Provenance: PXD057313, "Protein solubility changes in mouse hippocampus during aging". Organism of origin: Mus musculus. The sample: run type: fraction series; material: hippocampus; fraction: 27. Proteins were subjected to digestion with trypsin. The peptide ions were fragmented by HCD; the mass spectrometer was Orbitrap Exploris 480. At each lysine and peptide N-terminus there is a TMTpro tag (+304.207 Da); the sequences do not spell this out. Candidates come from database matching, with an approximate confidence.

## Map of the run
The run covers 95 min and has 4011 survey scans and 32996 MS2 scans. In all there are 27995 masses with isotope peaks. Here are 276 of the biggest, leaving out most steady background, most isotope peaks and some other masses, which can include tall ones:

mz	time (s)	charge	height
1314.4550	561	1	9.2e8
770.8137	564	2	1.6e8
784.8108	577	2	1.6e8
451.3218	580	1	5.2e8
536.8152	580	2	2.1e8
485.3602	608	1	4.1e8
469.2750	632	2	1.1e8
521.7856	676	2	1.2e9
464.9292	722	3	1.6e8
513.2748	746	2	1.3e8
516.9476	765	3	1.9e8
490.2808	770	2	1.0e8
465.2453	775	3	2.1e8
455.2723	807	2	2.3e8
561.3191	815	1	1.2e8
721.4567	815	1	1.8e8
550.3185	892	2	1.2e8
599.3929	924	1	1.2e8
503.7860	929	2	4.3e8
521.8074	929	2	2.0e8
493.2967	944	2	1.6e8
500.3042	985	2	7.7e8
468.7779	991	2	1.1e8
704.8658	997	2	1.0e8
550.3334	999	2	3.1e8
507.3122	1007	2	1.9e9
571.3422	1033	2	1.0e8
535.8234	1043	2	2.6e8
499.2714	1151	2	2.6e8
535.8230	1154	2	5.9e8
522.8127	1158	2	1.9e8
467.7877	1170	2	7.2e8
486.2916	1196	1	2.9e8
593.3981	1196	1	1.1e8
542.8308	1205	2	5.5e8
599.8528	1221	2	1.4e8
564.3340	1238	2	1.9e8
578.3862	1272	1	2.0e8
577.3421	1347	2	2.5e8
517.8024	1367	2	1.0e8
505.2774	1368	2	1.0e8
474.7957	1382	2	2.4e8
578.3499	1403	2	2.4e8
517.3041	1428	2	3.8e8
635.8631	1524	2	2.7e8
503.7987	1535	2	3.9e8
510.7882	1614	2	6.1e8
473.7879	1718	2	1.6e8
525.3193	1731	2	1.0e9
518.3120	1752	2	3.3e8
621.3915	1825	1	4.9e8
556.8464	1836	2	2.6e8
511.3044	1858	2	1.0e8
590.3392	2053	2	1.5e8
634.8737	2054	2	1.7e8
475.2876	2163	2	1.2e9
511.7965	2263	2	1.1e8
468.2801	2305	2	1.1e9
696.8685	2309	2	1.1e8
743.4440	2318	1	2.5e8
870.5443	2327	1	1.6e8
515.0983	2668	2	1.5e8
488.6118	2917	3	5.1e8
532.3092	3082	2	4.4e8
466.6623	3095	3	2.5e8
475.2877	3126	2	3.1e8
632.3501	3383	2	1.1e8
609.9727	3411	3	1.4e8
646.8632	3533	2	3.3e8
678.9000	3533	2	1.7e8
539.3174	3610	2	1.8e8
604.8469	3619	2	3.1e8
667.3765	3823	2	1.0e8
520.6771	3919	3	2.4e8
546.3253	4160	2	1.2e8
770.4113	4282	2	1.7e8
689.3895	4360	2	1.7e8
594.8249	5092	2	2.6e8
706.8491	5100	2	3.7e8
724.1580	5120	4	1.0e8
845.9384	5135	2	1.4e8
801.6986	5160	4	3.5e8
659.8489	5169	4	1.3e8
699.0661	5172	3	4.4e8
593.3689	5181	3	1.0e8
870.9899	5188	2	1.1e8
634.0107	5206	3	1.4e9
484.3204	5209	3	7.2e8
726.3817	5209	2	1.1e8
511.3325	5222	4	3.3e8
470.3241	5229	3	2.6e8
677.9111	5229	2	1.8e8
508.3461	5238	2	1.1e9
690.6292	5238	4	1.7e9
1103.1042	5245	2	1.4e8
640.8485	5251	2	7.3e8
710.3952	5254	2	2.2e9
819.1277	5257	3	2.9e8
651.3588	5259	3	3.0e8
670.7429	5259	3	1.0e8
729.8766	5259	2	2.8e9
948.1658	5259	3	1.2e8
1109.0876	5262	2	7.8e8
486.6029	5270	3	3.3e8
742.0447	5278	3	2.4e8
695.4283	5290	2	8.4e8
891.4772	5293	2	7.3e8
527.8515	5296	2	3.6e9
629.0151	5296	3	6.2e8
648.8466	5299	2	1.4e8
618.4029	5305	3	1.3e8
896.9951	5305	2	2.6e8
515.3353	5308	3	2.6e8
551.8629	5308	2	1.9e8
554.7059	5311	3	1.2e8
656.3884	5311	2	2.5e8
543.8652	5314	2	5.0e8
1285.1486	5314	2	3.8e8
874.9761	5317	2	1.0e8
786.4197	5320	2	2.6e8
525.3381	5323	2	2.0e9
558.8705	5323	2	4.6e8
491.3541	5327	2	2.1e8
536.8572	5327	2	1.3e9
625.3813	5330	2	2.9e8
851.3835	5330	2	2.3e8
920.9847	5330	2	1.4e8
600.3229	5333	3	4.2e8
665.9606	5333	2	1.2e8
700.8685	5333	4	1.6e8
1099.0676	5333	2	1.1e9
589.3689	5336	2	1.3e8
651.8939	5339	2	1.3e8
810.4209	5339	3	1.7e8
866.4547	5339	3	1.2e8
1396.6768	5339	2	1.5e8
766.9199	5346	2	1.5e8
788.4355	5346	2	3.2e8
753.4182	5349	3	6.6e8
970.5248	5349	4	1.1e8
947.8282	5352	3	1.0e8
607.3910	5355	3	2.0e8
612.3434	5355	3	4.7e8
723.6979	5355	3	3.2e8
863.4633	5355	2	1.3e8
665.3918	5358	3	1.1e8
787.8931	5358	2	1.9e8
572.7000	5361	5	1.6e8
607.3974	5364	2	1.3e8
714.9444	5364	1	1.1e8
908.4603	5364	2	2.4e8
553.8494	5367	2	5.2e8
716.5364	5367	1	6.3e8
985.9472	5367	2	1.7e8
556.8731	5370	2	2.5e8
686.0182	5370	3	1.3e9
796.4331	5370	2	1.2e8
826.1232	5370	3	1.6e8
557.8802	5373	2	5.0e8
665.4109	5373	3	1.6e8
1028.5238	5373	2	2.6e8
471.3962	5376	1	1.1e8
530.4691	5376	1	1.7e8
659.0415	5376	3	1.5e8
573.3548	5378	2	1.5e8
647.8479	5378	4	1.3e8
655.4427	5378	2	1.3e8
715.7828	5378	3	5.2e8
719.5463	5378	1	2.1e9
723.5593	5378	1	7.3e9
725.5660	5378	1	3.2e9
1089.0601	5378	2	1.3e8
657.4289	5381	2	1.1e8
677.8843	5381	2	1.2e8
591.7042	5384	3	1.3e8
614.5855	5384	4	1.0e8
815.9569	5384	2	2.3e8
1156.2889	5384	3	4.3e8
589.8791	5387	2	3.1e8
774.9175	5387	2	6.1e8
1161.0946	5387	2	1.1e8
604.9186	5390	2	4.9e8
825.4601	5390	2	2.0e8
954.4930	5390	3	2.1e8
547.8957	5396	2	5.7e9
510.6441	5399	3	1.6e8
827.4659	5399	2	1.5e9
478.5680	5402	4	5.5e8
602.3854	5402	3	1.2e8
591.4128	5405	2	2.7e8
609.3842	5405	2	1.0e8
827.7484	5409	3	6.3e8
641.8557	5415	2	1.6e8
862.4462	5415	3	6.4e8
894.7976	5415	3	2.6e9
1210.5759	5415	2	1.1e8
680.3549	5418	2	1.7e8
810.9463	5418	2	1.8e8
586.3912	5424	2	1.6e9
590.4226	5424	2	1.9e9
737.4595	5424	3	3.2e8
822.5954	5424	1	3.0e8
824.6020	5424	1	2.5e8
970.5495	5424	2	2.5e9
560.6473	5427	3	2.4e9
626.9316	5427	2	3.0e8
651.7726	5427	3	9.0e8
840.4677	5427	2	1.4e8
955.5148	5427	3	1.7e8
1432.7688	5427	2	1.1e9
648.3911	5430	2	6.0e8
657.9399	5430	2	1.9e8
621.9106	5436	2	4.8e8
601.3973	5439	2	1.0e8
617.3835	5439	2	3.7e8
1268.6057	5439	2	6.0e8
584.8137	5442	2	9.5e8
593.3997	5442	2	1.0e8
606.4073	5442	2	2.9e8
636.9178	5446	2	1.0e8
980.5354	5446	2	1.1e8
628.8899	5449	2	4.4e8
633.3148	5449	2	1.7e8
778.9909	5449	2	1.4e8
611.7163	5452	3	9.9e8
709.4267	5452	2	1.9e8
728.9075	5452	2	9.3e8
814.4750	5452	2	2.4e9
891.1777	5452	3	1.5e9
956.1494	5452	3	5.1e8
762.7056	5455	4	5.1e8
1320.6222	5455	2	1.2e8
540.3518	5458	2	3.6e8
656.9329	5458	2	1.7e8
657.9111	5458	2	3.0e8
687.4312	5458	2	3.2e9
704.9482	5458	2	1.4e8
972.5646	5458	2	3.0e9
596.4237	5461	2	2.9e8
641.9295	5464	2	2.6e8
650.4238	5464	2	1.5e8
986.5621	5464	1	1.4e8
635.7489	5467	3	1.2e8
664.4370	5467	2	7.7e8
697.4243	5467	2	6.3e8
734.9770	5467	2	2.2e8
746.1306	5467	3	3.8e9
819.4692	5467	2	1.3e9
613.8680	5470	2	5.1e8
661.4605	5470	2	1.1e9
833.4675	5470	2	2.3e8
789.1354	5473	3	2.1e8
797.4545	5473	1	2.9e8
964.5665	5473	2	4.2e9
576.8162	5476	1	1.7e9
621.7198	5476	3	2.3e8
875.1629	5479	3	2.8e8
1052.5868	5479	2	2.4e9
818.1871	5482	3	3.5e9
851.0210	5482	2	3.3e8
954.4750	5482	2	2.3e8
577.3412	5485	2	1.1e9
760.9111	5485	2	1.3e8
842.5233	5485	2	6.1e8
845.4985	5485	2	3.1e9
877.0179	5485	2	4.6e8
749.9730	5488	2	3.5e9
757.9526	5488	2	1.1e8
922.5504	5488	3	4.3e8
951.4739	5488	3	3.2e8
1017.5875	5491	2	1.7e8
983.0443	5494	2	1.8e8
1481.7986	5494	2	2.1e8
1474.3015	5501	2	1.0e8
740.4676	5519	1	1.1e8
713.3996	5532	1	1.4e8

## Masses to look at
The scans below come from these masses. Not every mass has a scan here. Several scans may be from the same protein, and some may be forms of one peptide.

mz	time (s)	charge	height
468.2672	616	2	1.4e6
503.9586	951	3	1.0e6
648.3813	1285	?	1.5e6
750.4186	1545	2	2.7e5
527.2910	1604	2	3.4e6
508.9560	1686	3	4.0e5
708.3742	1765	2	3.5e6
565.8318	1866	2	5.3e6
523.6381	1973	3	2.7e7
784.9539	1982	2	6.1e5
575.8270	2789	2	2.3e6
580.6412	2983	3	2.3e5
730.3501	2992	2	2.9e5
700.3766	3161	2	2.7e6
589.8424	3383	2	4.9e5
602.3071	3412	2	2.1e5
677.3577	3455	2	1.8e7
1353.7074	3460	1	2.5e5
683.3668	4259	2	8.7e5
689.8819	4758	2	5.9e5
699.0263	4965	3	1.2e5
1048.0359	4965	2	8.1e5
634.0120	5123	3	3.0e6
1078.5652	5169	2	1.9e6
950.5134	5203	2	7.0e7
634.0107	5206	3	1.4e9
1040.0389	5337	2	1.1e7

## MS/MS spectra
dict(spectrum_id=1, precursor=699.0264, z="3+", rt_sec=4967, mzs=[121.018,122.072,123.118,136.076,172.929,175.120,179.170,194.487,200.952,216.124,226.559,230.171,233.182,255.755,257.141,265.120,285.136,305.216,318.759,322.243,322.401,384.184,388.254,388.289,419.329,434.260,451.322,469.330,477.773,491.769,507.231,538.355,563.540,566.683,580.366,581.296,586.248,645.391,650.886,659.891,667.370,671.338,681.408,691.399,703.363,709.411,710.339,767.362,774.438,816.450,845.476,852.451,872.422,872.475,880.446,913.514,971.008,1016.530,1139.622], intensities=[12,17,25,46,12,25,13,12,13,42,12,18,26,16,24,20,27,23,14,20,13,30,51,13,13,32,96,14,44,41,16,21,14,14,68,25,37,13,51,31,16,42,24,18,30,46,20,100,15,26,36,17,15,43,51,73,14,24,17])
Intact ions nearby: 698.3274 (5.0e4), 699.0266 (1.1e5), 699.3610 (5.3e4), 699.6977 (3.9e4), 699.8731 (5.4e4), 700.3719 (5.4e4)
Fragment matches: y1 +K 451.322, y2 +E 580.366, y3 +E 709.411, y4 +Y 872.475, b1 +E 434.260, b2 +M[Oxidation] 581.296, b3 +E 710.339, b4 +G 767.362, b5 +L 880.446, y3-H2O 691.399, y5-H2O 2+ 491.769, b4-CH4SO 703.363, b5-CH4SO 816.450, a5 852.451, immonium Y 136.076, tag ion 305.216
Ranked matches:
- EM[Oxidation]EGLSQQYEEK (confidence 99%)
From: Myosin-11 (Myh11, O08638)

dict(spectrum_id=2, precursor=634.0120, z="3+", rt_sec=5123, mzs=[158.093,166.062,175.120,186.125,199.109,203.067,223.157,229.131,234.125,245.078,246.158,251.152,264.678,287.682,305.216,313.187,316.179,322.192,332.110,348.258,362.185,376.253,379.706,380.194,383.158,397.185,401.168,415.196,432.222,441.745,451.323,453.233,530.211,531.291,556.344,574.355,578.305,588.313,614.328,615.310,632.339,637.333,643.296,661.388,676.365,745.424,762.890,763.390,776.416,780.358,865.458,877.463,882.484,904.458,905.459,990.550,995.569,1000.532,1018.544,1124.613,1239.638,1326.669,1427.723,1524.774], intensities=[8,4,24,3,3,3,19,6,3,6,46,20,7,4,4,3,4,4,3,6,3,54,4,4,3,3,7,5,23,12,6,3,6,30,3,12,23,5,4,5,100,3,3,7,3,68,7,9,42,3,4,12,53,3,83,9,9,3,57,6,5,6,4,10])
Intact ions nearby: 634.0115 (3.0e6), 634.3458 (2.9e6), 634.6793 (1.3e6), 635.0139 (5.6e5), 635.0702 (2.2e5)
Fragment matches: y1 +R 175.120, y2 +A 246.158, y4 +GE 432.222, y5 +V 531.291, y6 +T 632.339, y7 +I 745.424, y8 +H 882.484, y8 2+ 441.745, y9 +I 995.569, y10 +E 1124.613, y11 +D 1239.638, y12 +S 1326.669, y13 +T 1427.723, y14 +P 1524.774, y14 2+ 762.890, b1 +A 376.253, b3 +PT 574.355, b4 +S 661.388, b5 +D 776.416, b6 +E 905.459, b7 +I 1018.544, b8 2+ +H 578.305, y1-NH3 158.093, y2-NH3 229.131, y4-NH3 415.196, y6-H2O 614.328, y6-NH3 615.310, y8-NH3 865.458, b3-H2O 556.344, b7-H2O 1000.532, b10-H2O 2+ 676.365, a1 348.258, a6 877.463, a7 990.550, PT internal 199.109, SD internal 203.067, IH-CO internal 223.157, DE internal 245.078, IH internal 251.152, SDE internal 332.110, EIH-H2O internal 362.185, EIH internal 380.194, PTSD internal 401.168, PTSDE internal 530.211, PTSDEI internal 643.296, tag ion 305.216, y14 2+ 13C 763.390
Ranked matches:
- APTSDEIHITVGEAR (confidence 99%)
From: Protein kinase C gamma type (Prkcg, P63318)

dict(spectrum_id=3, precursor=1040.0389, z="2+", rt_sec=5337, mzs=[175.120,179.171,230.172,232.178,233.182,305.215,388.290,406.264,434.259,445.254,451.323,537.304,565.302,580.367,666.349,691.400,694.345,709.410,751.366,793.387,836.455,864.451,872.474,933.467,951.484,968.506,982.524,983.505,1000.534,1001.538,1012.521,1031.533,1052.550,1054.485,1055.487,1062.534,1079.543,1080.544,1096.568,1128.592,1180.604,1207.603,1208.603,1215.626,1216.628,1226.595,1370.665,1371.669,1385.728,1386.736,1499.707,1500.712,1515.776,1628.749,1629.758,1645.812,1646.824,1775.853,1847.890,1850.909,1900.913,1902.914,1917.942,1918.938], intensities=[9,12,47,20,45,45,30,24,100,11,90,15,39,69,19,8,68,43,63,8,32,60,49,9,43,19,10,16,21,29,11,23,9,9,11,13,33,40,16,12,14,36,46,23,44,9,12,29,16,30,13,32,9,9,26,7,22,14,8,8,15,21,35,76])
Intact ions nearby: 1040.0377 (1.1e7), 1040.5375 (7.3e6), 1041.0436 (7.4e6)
Relative to scan 1, this peptide measures about 15.99 Da lighter. The peaks in common include scan 1's b1, y1, y2, y3 and y4. Shifted by that mass: that scan's b2 to 565.302, b3 to 694.345, b4 to 751.366, b5 to 864.451.
Fragment matches: y1 +K 451.323, y2 +E 580.367, y3 +E 709.410, y4 +Y 872.474, y5 +Q 1000.534, y6 +Q 1128.592, y7 +S 1215.626, y9 +GL 1385.728, y11 +ME 1645.812, b1 +E 434.259, b2 +M 565.302, b3 +E 694.345, b4 +G 751.366, b5 +L 864.451, b6 +S 951.484, b7 +Q 1079.543, b8 +Q 1207.603, b9 +Y 1370.665, b10 +E 1499.707, b11 +E 1628.749, y3-H2O 691.400, y5-H2O 982.524, y5-NH3 983.505, b6-H2O 933.467, a1 406.264, a2 537.304, a3 666.349, a5 836.455, precursor-NH3 2+ 1031.533, tag ion 305.215, b7 13C 1080.544, b8 13C 1208.603
Ranked matches:
- EMEGLSQQYEEK (confidence 99%)
From: Myosin-11 (Myh11, O08638)

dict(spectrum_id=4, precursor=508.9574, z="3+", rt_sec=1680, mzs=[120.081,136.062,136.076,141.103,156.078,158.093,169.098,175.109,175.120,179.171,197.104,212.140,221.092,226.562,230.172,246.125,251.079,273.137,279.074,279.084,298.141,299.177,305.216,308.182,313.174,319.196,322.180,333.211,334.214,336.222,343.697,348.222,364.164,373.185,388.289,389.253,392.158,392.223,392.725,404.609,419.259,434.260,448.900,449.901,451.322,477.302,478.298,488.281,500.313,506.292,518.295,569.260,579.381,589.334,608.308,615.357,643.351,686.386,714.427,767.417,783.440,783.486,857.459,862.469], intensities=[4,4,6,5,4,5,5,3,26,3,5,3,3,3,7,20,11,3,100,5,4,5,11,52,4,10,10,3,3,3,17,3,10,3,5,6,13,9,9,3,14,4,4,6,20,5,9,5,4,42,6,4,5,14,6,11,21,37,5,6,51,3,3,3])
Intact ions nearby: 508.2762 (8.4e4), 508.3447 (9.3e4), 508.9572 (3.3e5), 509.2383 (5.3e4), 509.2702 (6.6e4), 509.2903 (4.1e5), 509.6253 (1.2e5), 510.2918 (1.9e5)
Fragment matches: y1 +R 175.120, y3 +TI 389.253, y4 +E 518.295, y5 +A 589.334, y6 +P 686.386, y6 2+ 343.697, y7 +P 783.440, y7 2+ 392.223, b1 +N 419.259, b2 +S 506.292, b3 +H 643.351, b3 2+ 322.180, y1-NH3 158.093, b2-H2O 488.281, b3-H2O 2+ 313.174, a2 478.298, a3 615.357, PA-CO internal 141.103, PA internal 169.098, PAE internal 298.141, tag ion 305.216
Ranked matches:
- NSHVPPAETIR (confidence 99%)
From: Leucine zipper protein 1 (Luzp1, Q8R4U7)

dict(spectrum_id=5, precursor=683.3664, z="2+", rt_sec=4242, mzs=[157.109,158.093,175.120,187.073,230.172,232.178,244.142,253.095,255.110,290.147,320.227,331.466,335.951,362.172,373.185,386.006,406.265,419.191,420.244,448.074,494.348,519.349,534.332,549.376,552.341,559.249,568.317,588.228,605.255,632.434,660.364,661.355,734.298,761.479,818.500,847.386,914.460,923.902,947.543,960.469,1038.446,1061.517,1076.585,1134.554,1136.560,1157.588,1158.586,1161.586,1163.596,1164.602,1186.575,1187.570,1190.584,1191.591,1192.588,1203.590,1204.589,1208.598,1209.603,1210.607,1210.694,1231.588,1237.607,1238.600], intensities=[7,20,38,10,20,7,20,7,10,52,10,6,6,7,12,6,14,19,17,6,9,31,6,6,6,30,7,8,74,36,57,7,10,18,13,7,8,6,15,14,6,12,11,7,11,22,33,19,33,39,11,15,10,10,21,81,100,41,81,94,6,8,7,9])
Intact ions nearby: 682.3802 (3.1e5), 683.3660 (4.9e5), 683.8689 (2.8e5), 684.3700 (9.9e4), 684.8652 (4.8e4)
Fragment matches: y1 +R 175.120, y2 +D 290.147, y7 847.386, y8 +L 960.469, b1 +T 406.265, b2 +L 519.349, b7 1076.585, y1-H2O 157.109, y1-NH3 158.093
Ranked matches:
- TLDEEALDR (confidence 90%)
From: Sulfotransferase 1B1 (Sult1b1, Q9QWG7)

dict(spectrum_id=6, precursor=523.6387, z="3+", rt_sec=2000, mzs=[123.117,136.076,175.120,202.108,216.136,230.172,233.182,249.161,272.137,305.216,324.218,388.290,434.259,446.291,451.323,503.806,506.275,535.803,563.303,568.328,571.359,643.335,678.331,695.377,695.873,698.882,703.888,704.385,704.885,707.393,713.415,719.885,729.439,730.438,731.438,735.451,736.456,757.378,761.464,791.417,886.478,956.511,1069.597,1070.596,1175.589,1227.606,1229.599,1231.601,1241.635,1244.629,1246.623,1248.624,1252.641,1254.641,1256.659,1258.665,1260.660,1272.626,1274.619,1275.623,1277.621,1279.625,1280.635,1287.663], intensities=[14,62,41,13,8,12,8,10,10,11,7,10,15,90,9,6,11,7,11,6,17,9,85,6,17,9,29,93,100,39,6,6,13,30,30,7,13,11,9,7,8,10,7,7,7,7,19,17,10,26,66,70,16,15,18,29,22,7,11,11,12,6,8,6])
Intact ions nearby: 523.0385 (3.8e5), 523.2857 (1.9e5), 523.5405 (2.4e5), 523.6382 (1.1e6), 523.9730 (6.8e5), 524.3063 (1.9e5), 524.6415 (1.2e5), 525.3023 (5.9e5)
Fragment matches: y1 +R 175.120, y5 2+ 446.291, y6 2+ +D 503.806, y7 2+ +E 568.328, b1 +E 434.259, b2 +E 563.303, b3 +D 678.331, b4 +I 791.417, y2-NH3 272.137, y4-NH3 761.464, tag ion 305.216
Ranked matches:
- EEDIGKNR (confidence 99%)
From: Ubiquitin-like modifier-activating enzyme 1 (Uba1, Q02053) (or a close relative)

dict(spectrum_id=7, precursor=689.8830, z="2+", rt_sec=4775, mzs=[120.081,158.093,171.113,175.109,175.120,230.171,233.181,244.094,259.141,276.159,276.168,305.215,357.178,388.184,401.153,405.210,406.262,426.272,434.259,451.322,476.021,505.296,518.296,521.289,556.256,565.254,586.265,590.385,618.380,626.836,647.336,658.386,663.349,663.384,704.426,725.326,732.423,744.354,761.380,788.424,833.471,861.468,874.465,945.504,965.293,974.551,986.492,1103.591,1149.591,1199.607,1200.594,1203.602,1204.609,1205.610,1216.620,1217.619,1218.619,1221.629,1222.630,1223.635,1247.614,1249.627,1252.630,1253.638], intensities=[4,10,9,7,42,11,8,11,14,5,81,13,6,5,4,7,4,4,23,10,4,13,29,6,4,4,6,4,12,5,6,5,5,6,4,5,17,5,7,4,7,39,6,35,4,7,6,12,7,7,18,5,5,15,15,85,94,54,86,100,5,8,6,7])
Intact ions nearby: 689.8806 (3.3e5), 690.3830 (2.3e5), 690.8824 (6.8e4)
Fragment matches: y1 +R 175.120, y2 +T 276.168, y3 +E 405.210, y4 +L 518.296, y5 +E 647.336, b4 732.423, b5 +E 861.468, b6 +L 974.551, b7 +E 1103.591, y1-NH3 158.093, y2-NH3 259.141, y3-NH3 388.184, y6-H2O 744.354, a4 704.426, a5 833.471, LQD internal 357.178, tag ion 305.215
Ranked matches:
- ALQDELETR (confidence 99%)
From: Centrosomal protein of 112 kDa (Cep112, Q5PR68)

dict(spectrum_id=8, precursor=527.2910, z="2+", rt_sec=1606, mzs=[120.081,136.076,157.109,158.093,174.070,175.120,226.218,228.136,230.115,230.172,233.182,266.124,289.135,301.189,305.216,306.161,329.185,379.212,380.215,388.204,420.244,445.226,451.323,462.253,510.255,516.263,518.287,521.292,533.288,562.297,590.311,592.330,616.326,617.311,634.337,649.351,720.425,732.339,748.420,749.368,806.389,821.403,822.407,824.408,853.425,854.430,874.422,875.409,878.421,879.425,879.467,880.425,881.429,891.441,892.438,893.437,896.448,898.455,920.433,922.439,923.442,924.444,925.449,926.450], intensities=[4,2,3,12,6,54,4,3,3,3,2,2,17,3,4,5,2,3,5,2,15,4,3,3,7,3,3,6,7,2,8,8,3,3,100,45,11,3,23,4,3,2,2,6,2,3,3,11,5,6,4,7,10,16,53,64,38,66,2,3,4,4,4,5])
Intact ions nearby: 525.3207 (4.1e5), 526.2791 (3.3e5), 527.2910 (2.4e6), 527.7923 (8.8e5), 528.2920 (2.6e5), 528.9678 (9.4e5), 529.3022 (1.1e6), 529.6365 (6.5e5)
Fragment matches: y1 +R 175.120, y2 +M 306.161, y4 +GV 462.253, y5 +A 533.288, y6 +T 634.337, b1 +D 420.244, b2 +T 521.292, b3 +A 592.330, b4 +G 649.351, b5 +V 748.420, b6 +M 879.467, y1-H2O 157.109, y1-NH3 158.093, y2-NH3 289.135, y3-NH3 388.204, y4-NH3 445.226, y5-NH3 516.263, y6-H2O 616.326, y6-NH3 617.311, a5 720.425, precursor-H2O 2+ 518.287, AGV internal 228.136, TAG internal 230.115, TAGV internal 329.185, tag ion 305.216
Ranked matches:
- DTAGVMR (confidence 99%)
From: Protein phosphatase 1 regulatory subunit 12A (Ppp1r12a, Q9DBR7)

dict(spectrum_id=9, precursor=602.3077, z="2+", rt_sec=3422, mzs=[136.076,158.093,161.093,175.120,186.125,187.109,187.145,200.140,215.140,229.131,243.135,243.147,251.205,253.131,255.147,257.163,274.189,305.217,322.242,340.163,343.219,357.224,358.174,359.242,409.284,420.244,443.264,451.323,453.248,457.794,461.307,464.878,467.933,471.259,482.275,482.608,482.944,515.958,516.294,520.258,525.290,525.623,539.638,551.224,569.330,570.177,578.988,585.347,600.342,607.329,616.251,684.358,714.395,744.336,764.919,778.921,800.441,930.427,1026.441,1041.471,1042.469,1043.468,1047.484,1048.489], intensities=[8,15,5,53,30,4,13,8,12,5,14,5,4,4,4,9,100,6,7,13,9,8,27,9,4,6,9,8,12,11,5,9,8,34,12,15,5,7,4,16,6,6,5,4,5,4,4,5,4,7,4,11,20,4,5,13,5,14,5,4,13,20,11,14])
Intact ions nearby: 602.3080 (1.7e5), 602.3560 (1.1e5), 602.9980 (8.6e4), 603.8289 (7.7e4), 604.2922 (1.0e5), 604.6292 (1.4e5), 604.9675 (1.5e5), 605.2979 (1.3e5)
Fragment matches: y1 +R 175.120, y2 +V 274.189, y4 +MD 520.258, b2 +TY 569.330, b3 +D 684.358, b5 +MD 930.427, y1-NH3 158.093, y2-NH3 257.163, immonium Y 136.076, tag ion 305.217
Ranked matches:
- TYDMDVR (confidence 80%)
From: Gamma-tubulin complex component 6 (Tubgcp6, G5E8P0), if the peptide is right

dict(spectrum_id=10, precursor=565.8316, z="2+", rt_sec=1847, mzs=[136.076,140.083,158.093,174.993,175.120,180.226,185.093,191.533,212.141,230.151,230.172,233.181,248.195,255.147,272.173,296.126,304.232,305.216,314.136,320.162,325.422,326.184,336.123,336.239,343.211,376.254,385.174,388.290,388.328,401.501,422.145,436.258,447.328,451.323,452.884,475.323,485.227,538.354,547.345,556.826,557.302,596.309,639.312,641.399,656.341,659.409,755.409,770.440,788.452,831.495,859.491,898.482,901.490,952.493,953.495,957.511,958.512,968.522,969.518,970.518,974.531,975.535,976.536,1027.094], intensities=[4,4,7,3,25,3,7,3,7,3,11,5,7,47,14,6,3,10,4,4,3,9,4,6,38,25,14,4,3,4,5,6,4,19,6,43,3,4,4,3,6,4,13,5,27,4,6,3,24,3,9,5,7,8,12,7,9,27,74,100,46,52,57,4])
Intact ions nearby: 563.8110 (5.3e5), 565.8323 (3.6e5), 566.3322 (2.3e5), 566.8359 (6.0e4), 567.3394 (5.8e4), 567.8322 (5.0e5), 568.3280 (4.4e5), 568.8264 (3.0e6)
Fragment matches: y1 +R 175.120, y2 +P 272.173, y3 +A 343.211, y6 +PSE 656.341, y7 +V 755.409, b1 +A 376.254, b2 +V 475.323, b4 +PS 659.409, b5 +E 788.452, b6 +A 859.491, y1-NH3 158.093, y2-NH3 255.147, y3-NH3 326.184, y6-NH3 639.312, y6-NH3 2+ 320.162, b4-H2O 641.399, b5-H2O 770.440, a2 447.328, a6 831.495, precursor-H2O 2+ 556.826, PSE-H2O internal 296.126, PSE internal 314.136, PSEA internal 385.174, tag ion 305.216
Ranked matches:
- AVPSEAPR (confidence 99%)
From: Leucine zipper protein 1 (Luzp1, Q8R4U7)

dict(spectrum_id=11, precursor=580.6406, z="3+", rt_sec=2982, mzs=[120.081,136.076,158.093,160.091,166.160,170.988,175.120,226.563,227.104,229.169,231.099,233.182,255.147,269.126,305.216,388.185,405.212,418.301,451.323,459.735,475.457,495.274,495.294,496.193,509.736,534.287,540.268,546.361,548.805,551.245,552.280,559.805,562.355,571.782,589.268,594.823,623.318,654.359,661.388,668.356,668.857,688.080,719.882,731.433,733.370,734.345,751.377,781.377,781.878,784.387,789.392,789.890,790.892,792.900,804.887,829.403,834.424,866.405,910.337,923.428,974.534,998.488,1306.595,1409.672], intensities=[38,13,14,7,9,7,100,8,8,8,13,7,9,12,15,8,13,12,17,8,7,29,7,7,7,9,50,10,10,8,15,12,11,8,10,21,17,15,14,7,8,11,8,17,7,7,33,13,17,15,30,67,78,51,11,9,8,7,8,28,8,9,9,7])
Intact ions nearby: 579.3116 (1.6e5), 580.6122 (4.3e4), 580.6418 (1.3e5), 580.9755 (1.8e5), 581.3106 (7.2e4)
Fragment matches: y1 +R 175.120, y3 +TE 405.212, y4 +F 552.280, y5 +A 623.318, y6 +Q 751.377, y7 +D 866.405, y8 +G 923.428, y9 2+ +R 540.268, b1 +I 418.301, b2 +Q 546.361, b3 +D 661.388, b6 2+ +RGD 495.274, b8 2+ +QA 594.823, b9 2+ +F 668.356, y1-NH3 158.093, y3-NH3 388.185, y6-H2O 733.370, y6-NH3 734.345, y10-NH3 2+ 589.268, TE internal 231.099, immonium F 120.081, tag ion 305.216, b9 2+ 13C 668.857
Ranked matches:
- IQDRGDQAFTER (confidence 99%)
From: MAP kinase-activated protein kinase 2 (Mapkapk2, P49138)

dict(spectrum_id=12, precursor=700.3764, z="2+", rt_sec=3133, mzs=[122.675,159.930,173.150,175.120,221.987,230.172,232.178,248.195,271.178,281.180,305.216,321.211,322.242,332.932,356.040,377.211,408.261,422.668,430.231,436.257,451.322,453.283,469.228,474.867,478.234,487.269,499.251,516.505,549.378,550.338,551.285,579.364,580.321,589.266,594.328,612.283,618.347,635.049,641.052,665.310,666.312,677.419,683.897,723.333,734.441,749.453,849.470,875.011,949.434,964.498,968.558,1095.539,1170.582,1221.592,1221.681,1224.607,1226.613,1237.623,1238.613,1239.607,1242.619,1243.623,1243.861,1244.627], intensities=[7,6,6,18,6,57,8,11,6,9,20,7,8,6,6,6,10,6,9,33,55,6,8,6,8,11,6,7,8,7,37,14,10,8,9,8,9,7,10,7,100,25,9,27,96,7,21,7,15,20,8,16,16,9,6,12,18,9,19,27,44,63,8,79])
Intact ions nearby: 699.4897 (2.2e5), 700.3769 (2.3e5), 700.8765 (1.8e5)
Fragment matches: y1 +K 451.322, y3 +PE 677.419, y4 +G 734.441, y5 +D 849.470, y6 +D 964.498, b1 +M 436.257, b2 +D 551.285, b3 +D 666.312, b4 +G 723.333, b6 +PE 949.434, a1 408.261, tag ion 305.216
Ranked matches:
- MDDGPEK (confidence 99%)
From: Oxysterol-binding protein-related protein 2 (Osbpl2, Q8BX94)

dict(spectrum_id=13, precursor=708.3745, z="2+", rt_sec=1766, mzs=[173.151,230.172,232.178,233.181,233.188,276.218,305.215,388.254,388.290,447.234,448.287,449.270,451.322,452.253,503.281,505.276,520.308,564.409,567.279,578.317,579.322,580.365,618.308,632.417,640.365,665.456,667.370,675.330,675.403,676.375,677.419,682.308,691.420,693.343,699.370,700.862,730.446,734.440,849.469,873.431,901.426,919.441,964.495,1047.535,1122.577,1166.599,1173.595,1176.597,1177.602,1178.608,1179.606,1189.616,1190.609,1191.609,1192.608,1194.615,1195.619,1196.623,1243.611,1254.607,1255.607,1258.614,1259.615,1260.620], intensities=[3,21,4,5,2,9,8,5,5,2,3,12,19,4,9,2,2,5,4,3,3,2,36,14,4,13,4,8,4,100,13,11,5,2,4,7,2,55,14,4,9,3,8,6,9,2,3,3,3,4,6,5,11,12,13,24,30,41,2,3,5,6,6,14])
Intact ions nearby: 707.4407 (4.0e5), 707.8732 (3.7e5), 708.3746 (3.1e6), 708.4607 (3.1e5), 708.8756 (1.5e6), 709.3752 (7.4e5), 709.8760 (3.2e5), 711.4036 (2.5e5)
Against scan 12, this peptide measures about 16.00 Da heavier. The peaks in common include scan 12's y1, y3, y4, y5 and y6. Shifted by that mass: scan 12's b1 to 452.253, b2 to 567.279, b3 to 682.308.
Fragment matches: y1 +K 451.322, y2 +E 580.365, y3 +P 677.419, y4 +G 734.440, y5 +D 849.469, y6 +D 964.495, b1 +M[Oxidation] 452.253, b2 +D 567.279, b3 +D 682.308, b2-CH4SO 503.281, b3-CH4SO 618.308, b4-CH4SO 675.330, b6-CH4SO 901.426, precursor-CH4SO 2+ 676.375, precursor-H2O 2+ 699.370, tag ion 305.215
Ranked matches:
- M[Oxidation]DDGPEK (confidence 99%)
From: Oxysterol-binding protein-related protein 2 (Osbpl2, Q8BX94)

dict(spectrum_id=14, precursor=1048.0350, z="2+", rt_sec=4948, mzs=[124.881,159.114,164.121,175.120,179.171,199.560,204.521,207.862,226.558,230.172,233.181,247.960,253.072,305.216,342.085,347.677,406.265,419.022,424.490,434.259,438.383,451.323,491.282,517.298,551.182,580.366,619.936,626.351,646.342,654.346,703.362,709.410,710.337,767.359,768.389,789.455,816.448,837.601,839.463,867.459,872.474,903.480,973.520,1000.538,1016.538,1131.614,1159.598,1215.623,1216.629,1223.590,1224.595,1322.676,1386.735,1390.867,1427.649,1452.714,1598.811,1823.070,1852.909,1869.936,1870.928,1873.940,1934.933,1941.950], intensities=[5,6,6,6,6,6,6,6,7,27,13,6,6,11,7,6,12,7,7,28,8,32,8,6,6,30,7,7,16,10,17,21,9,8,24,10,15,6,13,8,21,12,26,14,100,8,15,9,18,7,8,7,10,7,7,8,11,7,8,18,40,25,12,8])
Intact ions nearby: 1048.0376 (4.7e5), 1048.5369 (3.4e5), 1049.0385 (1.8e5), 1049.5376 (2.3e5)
The same neutral mass as scan 1, at another charge and at about the same time. Shared peaks include scan 1's b1, b3, b4, y1, y2, y3 and y4.
Fragment matches: y1 +K 451.323, y2 +E 580.366, y3 +E 709.410, y4 +Y 872.474, y5 +Q 1000.538, y7 +SQ 1215.623, b1 +E 434.259, b3 +M[Oxidation]E 710.337, b4 +G 767.359, b8 1223.590, b2-CH4SO 517.298, b3-CH4SO 646.342, b4-CH4SO 703.362, b5-CH4SO 816.448, b6-CH4SO 903.480, b8-CH4SO 1159.598, a1 406.265, tag ion 305.216, b8 13C 1224.595
Ranked matches:
- EM[Oxidation]EGLSQQYEEK (confidence 99%)
From: Myosin-11 (Myh11, O08638)

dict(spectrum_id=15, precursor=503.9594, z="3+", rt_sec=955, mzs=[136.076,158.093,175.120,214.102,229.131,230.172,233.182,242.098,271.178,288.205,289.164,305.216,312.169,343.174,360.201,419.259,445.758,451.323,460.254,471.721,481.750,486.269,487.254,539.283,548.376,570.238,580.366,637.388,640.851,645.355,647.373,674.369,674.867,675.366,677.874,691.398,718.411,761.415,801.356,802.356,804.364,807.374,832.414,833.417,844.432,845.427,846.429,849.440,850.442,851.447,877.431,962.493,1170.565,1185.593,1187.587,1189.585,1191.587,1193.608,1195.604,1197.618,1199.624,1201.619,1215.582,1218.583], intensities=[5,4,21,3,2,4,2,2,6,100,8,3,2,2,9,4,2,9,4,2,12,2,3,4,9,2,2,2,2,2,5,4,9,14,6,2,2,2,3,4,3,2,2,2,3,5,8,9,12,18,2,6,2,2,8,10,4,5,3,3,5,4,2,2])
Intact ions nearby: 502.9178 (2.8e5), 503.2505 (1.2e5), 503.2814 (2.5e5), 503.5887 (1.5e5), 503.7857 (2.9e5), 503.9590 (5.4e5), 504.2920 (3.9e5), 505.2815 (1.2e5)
Fragment matches: y1 +K 451.323, y2 +P 548.376, b5 962.493, b5 2+ 481.750, tag ion 305.216
Ranked matches:
- RQEEDPK (confidence 35%)
From: ATP-dependent RNA helicase DHX29 (Dhx29, Q6PGC1), if the peptide is right

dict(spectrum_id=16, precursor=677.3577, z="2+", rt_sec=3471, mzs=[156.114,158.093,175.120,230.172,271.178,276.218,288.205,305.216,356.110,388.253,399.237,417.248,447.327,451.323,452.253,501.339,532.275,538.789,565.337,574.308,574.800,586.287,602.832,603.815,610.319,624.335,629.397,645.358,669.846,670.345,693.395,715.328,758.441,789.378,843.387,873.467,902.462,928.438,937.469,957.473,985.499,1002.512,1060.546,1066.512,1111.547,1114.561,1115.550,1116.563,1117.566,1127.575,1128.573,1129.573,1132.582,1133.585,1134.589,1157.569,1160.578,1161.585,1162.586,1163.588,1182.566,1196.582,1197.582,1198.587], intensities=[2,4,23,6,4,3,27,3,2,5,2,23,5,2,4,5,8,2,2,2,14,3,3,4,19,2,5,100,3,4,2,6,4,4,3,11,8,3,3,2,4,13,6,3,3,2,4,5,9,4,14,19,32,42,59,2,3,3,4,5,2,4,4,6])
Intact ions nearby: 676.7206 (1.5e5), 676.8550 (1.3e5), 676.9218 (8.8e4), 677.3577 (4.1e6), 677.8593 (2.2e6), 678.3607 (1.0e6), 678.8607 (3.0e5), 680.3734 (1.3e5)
Fragment matches: y1 +R 175.120, y2 +L 288.205, y3 +E 417.248, y4 +D 532.275, y6 +QE 789.378, y7 +L 902.462, b1 +M[Oxidation] 452.253, b2 +L 565.337, b3 +Q 693.395, b5 +ED 937.469, b6 +E 1066.512, y1-NH3 158.093, y2-NH3 271.178, y3-H2O 399.237, b2-CH4SO 501.339, b3-CH4SO 629.397, b4-CH4SO 758.441, b5-CH4SO 873.467, b6-CH4SO 1002.512, b7-H2O 1161.585, precursor-CH4SO 2+ 645.358, tag ion 305.216, b7-H2O 13C 1162.586, b7-H2O 13C2 1163.588
Ranked matches:
- M[Oxidation]LQEDELR (confidence 99%)
From: ADP-ribosylation factor 5 (Arf5, P84084)

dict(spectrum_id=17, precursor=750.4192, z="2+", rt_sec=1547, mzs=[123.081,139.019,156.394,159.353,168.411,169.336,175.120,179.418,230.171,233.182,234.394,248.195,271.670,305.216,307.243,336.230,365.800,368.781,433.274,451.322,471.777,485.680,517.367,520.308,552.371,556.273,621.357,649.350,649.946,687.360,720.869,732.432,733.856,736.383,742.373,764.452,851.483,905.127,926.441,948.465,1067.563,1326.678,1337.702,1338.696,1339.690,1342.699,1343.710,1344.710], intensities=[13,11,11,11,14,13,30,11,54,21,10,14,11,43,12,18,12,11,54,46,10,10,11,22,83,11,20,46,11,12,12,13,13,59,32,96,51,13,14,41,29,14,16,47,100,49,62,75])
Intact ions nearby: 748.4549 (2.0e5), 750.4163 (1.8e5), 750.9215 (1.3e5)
Fragment matches: y1 +K 451.322, y2 +T 552.371, y4 +PD 764.452, y5 +S 851.483, y7 +SE 1067.563, b1 +Q 433.274, b2 +S 520.308, b3 +E 649.350, b4 +S 736.383, b6 +PD 948.465, a3 621.357, tag ion 305.216
Ranked matches:
- QSESPDTK (confidence 99%)
From: Rho GTPase-activating protein 21 (Arhgap21, Q6DFV3)

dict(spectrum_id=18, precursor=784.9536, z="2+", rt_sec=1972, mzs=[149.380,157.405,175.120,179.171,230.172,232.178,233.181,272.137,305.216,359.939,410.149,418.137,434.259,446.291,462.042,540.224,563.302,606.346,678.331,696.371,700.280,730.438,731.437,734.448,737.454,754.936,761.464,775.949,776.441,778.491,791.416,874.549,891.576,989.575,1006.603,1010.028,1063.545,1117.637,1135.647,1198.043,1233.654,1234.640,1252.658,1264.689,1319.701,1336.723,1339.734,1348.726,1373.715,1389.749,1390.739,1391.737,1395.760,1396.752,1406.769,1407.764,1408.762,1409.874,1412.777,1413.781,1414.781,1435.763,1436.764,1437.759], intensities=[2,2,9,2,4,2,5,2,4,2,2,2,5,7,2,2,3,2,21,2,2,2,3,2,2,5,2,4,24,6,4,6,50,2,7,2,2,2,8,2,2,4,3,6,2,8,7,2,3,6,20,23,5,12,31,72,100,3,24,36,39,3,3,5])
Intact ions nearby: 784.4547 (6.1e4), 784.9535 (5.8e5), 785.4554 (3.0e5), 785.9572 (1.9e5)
The same neutral mass as scan 6, at another charge and at about the same time. Recurring here: scan 6's b1, b2, b3, b4, y1 and y5 2+.
Fragment matches: y1 +R 175.120, y4 +GKN 778.491, y5 +I 891.576, y5 2+ 446.291, y6 +D 1006.603, y7 +E 1135.647, b1 +E 434.259, b2 +E 563.302, b3 +D 678.331, b4 +I 791.416, y2-NH3 272.137, y4-NH3 761.464, y5-NH3 874.549, y6-NH3 989.575, y7-H2O 1117.637, precursor-H2O 2+ 775.949, precursor-NH3 2+ 776.441, tag ion 305.216
Ranked matches:
- EEDIGKNR (confidence 99%)
From: Ubiquitin-like modifier-activating enzyme 1 (Uba1, Q02053) (or a close relative)

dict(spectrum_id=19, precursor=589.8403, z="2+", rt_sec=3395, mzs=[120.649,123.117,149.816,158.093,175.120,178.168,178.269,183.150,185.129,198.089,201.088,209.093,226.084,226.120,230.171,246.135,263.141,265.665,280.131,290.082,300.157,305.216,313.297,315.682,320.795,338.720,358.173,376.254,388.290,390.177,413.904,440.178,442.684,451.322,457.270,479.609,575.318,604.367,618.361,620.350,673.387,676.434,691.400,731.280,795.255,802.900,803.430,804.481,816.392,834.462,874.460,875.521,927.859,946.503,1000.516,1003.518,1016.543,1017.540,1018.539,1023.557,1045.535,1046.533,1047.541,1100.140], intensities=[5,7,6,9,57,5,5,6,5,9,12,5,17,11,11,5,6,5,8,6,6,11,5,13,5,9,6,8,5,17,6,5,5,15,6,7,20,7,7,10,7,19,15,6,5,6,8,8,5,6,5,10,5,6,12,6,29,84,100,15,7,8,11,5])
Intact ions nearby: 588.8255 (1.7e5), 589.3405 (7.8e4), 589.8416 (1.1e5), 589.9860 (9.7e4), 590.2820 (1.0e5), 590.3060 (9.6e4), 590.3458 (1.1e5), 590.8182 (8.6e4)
Fragment matches: y1 +R 175.120, y5 575.318, y7 +VE 803.430, b1 +A 376.254, b3 +VE 604.367, b4 +S 691.400, b5 +L 804.481, b6 +A 875.521, y1-NH3 158.093, y3-NH3 358.173, b4-H2O 673.387, tag ion 305.216
Ranked matches:
- AVESLAER (confidence 99%)
From: CDK5 regulatory subunit-associated protein 2 (Cdk5rap2, Q8K389)

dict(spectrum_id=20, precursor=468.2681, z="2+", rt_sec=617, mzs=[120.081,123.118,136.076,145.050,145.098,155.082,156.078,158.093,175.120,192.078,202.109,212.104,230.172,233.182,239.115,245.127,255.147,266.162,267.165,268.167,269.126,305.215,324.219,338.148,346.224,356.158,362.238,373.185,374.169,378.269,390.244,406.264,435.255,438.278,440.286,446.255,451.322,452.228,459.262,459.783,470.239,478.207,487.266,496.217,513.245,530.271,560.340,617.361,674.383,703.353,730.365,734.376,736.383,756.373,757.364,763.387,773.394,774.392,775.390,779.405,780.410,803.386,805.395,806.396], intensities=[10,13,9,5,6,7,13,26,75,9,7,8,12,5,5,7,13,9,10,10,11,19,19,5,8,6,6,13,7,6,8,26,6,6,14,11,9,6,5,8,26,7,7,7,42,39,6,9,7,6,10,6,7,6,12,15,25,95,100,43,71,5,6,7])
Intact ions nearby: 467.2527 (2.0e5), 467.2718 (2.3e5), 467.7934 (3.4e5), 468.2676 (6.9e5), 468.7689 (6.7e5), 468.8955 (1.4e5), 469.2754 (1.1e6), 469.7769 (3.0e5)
Fragment matches: y1 +R 175.120, y6 530.271, b1 +T 406.264, b3 +PG 560.340, b4 +G 617.361, b5 +G 674.383, y1-NH3 158.093, y2-NH3 245.127, y6-NH3 513.245, a1 378.269, precursor-H2O 2+ 459.262, PGG internal 212.104, PGGG internal 269.126, PGGGS internal 356.158, tag ion 305.215
Ranked matches:
- TPGGGSR (confidence 95%)
From: Exocyst complex component 5 (Exoc5, Q3TPX4)

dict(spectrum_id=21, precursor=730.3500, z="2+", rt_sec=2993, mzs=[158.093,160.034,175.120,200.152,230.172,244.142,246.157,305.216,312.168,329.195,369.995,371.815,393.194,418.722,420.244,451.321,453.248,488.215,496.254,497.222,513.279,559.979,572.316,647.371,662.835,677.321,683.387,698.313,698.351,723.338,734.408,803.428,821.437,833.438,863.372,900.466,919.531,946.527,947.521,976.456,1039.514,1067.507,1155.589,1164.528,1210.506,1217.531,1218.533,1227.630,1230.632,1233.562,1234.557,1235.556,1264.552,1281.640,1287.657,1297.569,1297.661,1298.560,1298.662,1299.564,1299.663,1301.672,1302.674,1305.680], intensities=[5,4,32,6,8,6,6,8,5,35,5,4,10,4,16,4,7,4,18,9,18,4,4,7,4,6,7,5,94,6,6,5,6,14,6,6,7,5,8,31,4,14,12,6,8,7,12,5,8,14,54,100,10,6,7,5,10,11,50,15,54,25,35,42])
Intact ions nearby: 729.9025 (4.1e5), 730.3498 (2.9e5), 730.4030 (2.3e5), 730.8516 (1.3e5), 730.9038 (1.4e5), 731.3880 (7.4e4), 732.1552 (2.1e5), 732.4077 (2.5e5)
Fragment matches: y1 +R 175.120, y2 +A 246.157, y3 +M[Oxidation] 393.194, b1 +D 420.244, b3 +LN 647.371, b4 +S 734.408, b5 +S 821.437, b7 +MD 1067.507, y1-NH3 158.093, y3-CH4SO 329.195, y8-CH4SO 863.372, y9-CH4SO 976.456, b5-H2O 803.428, a7 1039.514, precursor-CH4SO 2+ 698.351, tag ion 305.216
Ranked matches:
- DLNSSMDM[Oxidation]AR (confidence 90%)
From: a variant or close relative of Ras/Rap GTPase-activating protein SynGAP (Syngap1, F6SEU4)

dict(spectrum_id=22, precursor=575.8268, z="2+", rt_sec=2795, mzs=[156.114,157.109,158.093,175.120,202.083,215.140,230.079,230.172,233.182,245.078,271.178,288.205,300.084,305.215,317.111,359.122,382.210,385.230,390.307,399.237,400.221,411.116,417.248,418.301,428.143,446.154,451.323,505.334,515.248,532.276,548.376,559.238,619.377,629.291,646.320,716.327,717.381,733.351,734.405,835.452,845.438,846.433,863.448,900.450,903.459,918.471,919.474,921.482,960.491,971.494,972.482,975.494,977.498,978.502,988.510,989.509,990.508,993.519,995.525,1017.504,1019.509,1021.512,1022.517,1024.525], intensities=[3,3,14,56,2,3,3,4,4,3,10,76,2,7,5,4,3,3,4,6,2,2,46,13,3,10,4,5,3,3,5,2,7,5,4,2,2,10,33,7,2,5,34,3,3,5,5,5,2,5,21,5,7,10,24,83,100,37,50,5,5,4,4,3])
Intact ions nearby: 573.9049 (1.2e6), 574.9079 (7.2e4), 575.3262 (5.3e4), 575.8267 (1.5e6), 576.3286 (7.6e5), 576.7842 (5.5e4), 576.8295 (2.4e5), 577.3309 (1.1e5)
Fragment matches: y1 +R 175.120, y2 +I 288.205, y3 +E 417.248, y4 +D 532.276, y5 +N 646.320, y6 +S 733.351, b1 +L 418.301, b2 +S 505.334, b3 +N 619.377, b4 +D 734.405, b5 +E 863.448, y1-H2O 157.109, y1-NH3 158.093, y2-NH3 271.178, y3-H2O 399.237, y3-NH3 400.221, y4-NH3 515.248, y5-NH3 629.291, y6-NH3 716.327, b4-NH3 717.381, b5-H2O 845.438, a1 390.307, a5 835.452, SN internal 202.083, ND internal 230.079, DE internal 245.078, SND internal 317.111, NDE internal 359.122, SNDE internal 446.154, tag ion 305.215
Ranked matches:
- LSNDEIR (confidence 99%)
From: Disheveled-associated activator of morphogenesis 2 (Daam2, Q80U19)

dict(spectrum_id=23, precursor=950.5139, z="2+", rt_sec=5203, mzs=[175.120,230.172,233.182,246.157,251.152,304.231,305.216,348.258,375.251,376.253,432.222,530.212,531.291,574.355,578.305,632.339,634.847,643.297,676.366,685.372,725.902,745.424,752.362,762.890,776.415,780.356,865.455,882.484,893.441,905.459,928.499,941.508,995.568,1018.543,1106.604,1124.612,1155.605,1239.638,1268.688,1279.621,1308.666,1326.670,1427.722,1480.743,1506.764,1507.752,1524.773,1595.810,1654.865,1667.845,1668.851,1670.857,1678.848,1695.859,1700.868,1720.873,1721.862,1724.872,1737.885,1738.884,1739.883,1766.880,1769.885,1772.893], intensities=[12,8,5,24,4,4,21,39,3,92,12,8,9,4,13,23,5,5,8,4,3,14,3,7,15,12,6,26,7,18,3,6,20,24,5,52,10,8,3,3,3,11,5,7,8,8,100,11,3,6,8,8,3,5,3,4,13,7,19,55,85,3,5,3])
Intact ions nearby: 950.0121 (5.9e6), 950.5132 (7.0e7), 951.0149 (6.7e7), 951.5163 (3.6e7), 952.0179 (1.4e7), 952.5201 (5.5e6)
Same neutral mass as scan 2, at another charge. Shared peaks include scan 2's y8, y9, y10, y11, y12, y13, y14 and y14 2+.
Fragment matches: y1 +R 175.120, y2 +A 246.157, y4 +GE 432.222, y5 +V 531.291, y6 +T 632.339, y7 +I 745.424, y8 +H 882.484, y9 +I 995.568, y10 +E 1124.612, y11 +D 1239.638, y12 +S 1326.670, y13 +T 1427.722, y14 +P 1524.773, y14 2+ 762.890, b1 +A 376.253, b3 +PT 574.355, b5 +SD 776.415, b6 +E 905.459, b7 +I 1018.543, b8 +H 1155.605, b8 2+ 578.305, b9 +I 1268.688, b9 2+ 634.847, b10 2+ +T 685.372, b13 +VGE 1654.865, y8-NH3 865.455, y10-H2O 1106.604, y12-H2O 1308.666, y14-H2O 1506.764, y14-NH3 1507.752, b10-H2O 2+ 676.366, b11-H2O 2+ 725.902, a1 348.258, precursor-H2O 2+ 941.508, IH internal 251.152, PTSDE internal 530.212, PTSDEI internal 643.297, tag ion 305.216
Ranked matches:
- APTSDEIHITVGEAR (confidence 99%)
From: Protein kinase C gamma type (Prkcg, P63318)

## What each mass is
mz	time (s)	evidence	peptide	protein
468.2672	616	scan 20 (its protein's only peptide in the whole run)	TPGGGSR	Exoc5 (rests on one peptide)
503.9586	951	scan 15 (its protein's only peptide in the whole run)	RQEEDPK (only a guess)	Dhx29, if the peptide is right (rests on one peptide)
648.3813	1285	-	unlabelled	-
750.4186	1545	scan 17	QSESPDTK	Arhgap21
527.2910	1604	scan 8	DTAGVMR	Ppp1r12a
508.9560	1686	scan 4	NSHVPPAETIR	Luzp1
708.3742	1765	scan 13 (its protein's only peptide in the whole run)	M[Oxidation]DDGPEK	Osbpl2 (rests on one peptide)
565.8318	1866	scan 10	AVPSEAPR	Luzp1
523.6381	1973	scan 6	EEDIGKNR	Uba1 (or a close relative)
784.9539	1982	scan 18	EEDIGKNR	Uba1 (or a close relative)
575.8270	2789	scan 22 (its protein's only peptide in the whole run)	LSNDEIR	Daam2 (rests on one peptide)
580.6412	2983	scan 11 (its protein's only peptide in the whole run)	IQDRGDQAFTER	Mapkapk2 (rests on one peptide)
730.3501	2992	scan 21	DLNSSMDM[Oxidation]AR	a variant or close relative of Syngap1
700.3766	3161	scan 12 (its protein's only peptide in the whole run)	MDDGPEK	Osbpl2 (rests on one peptide)
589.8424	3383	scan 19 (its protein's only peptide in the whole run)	AVESLAER	Cdk5rap2 (rests on one peptide)
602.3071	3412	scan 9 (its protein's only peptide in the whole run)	TYDMDVR (uncertain)	Tubgcp6, if the peptide is right (rests on one peptide)
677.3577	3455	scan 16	M[Oxidation]LQEDELR	Arf5
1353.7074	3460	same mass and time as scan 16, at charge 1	M[Oxidation]LQEDELR	Arf5
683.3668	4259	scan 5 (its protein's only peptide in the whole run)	TLDEEALDR	Sult1b1 (rests on one peptide)
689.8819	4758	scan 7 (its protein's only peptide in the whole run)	ALQDELETR	Cep112 (rests on one peptide)
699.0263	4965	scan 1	EM[Oxidation]EGLSQQYEEK	Myh11
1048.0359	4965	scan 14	EM[Oxidation]EGLSQQYEEK	Myh11
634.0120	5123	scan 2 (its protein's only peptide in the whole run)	APTSDEIHITVGEAR	Prkcg (rests on one peptide)
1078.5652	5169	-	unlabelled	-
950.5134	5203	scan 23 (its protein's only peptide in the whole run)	APTSDEIHITVGEAR	Prkcg (rests on one peptide)
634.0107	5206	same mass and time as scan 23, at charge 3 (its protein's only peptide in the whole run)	APTSDEIHITVGEAR	Prkcg (rests on one peptide)
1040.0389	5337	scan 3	EMEGLSQQYEEK	Myh11

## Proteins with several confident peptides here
- Scans 4 and 10: 2 peptides of Leucine zipper protein 1 (Luzp1, Q8R4U7). These scans cover residues 809-816 and 891-901 of its 1068 residues.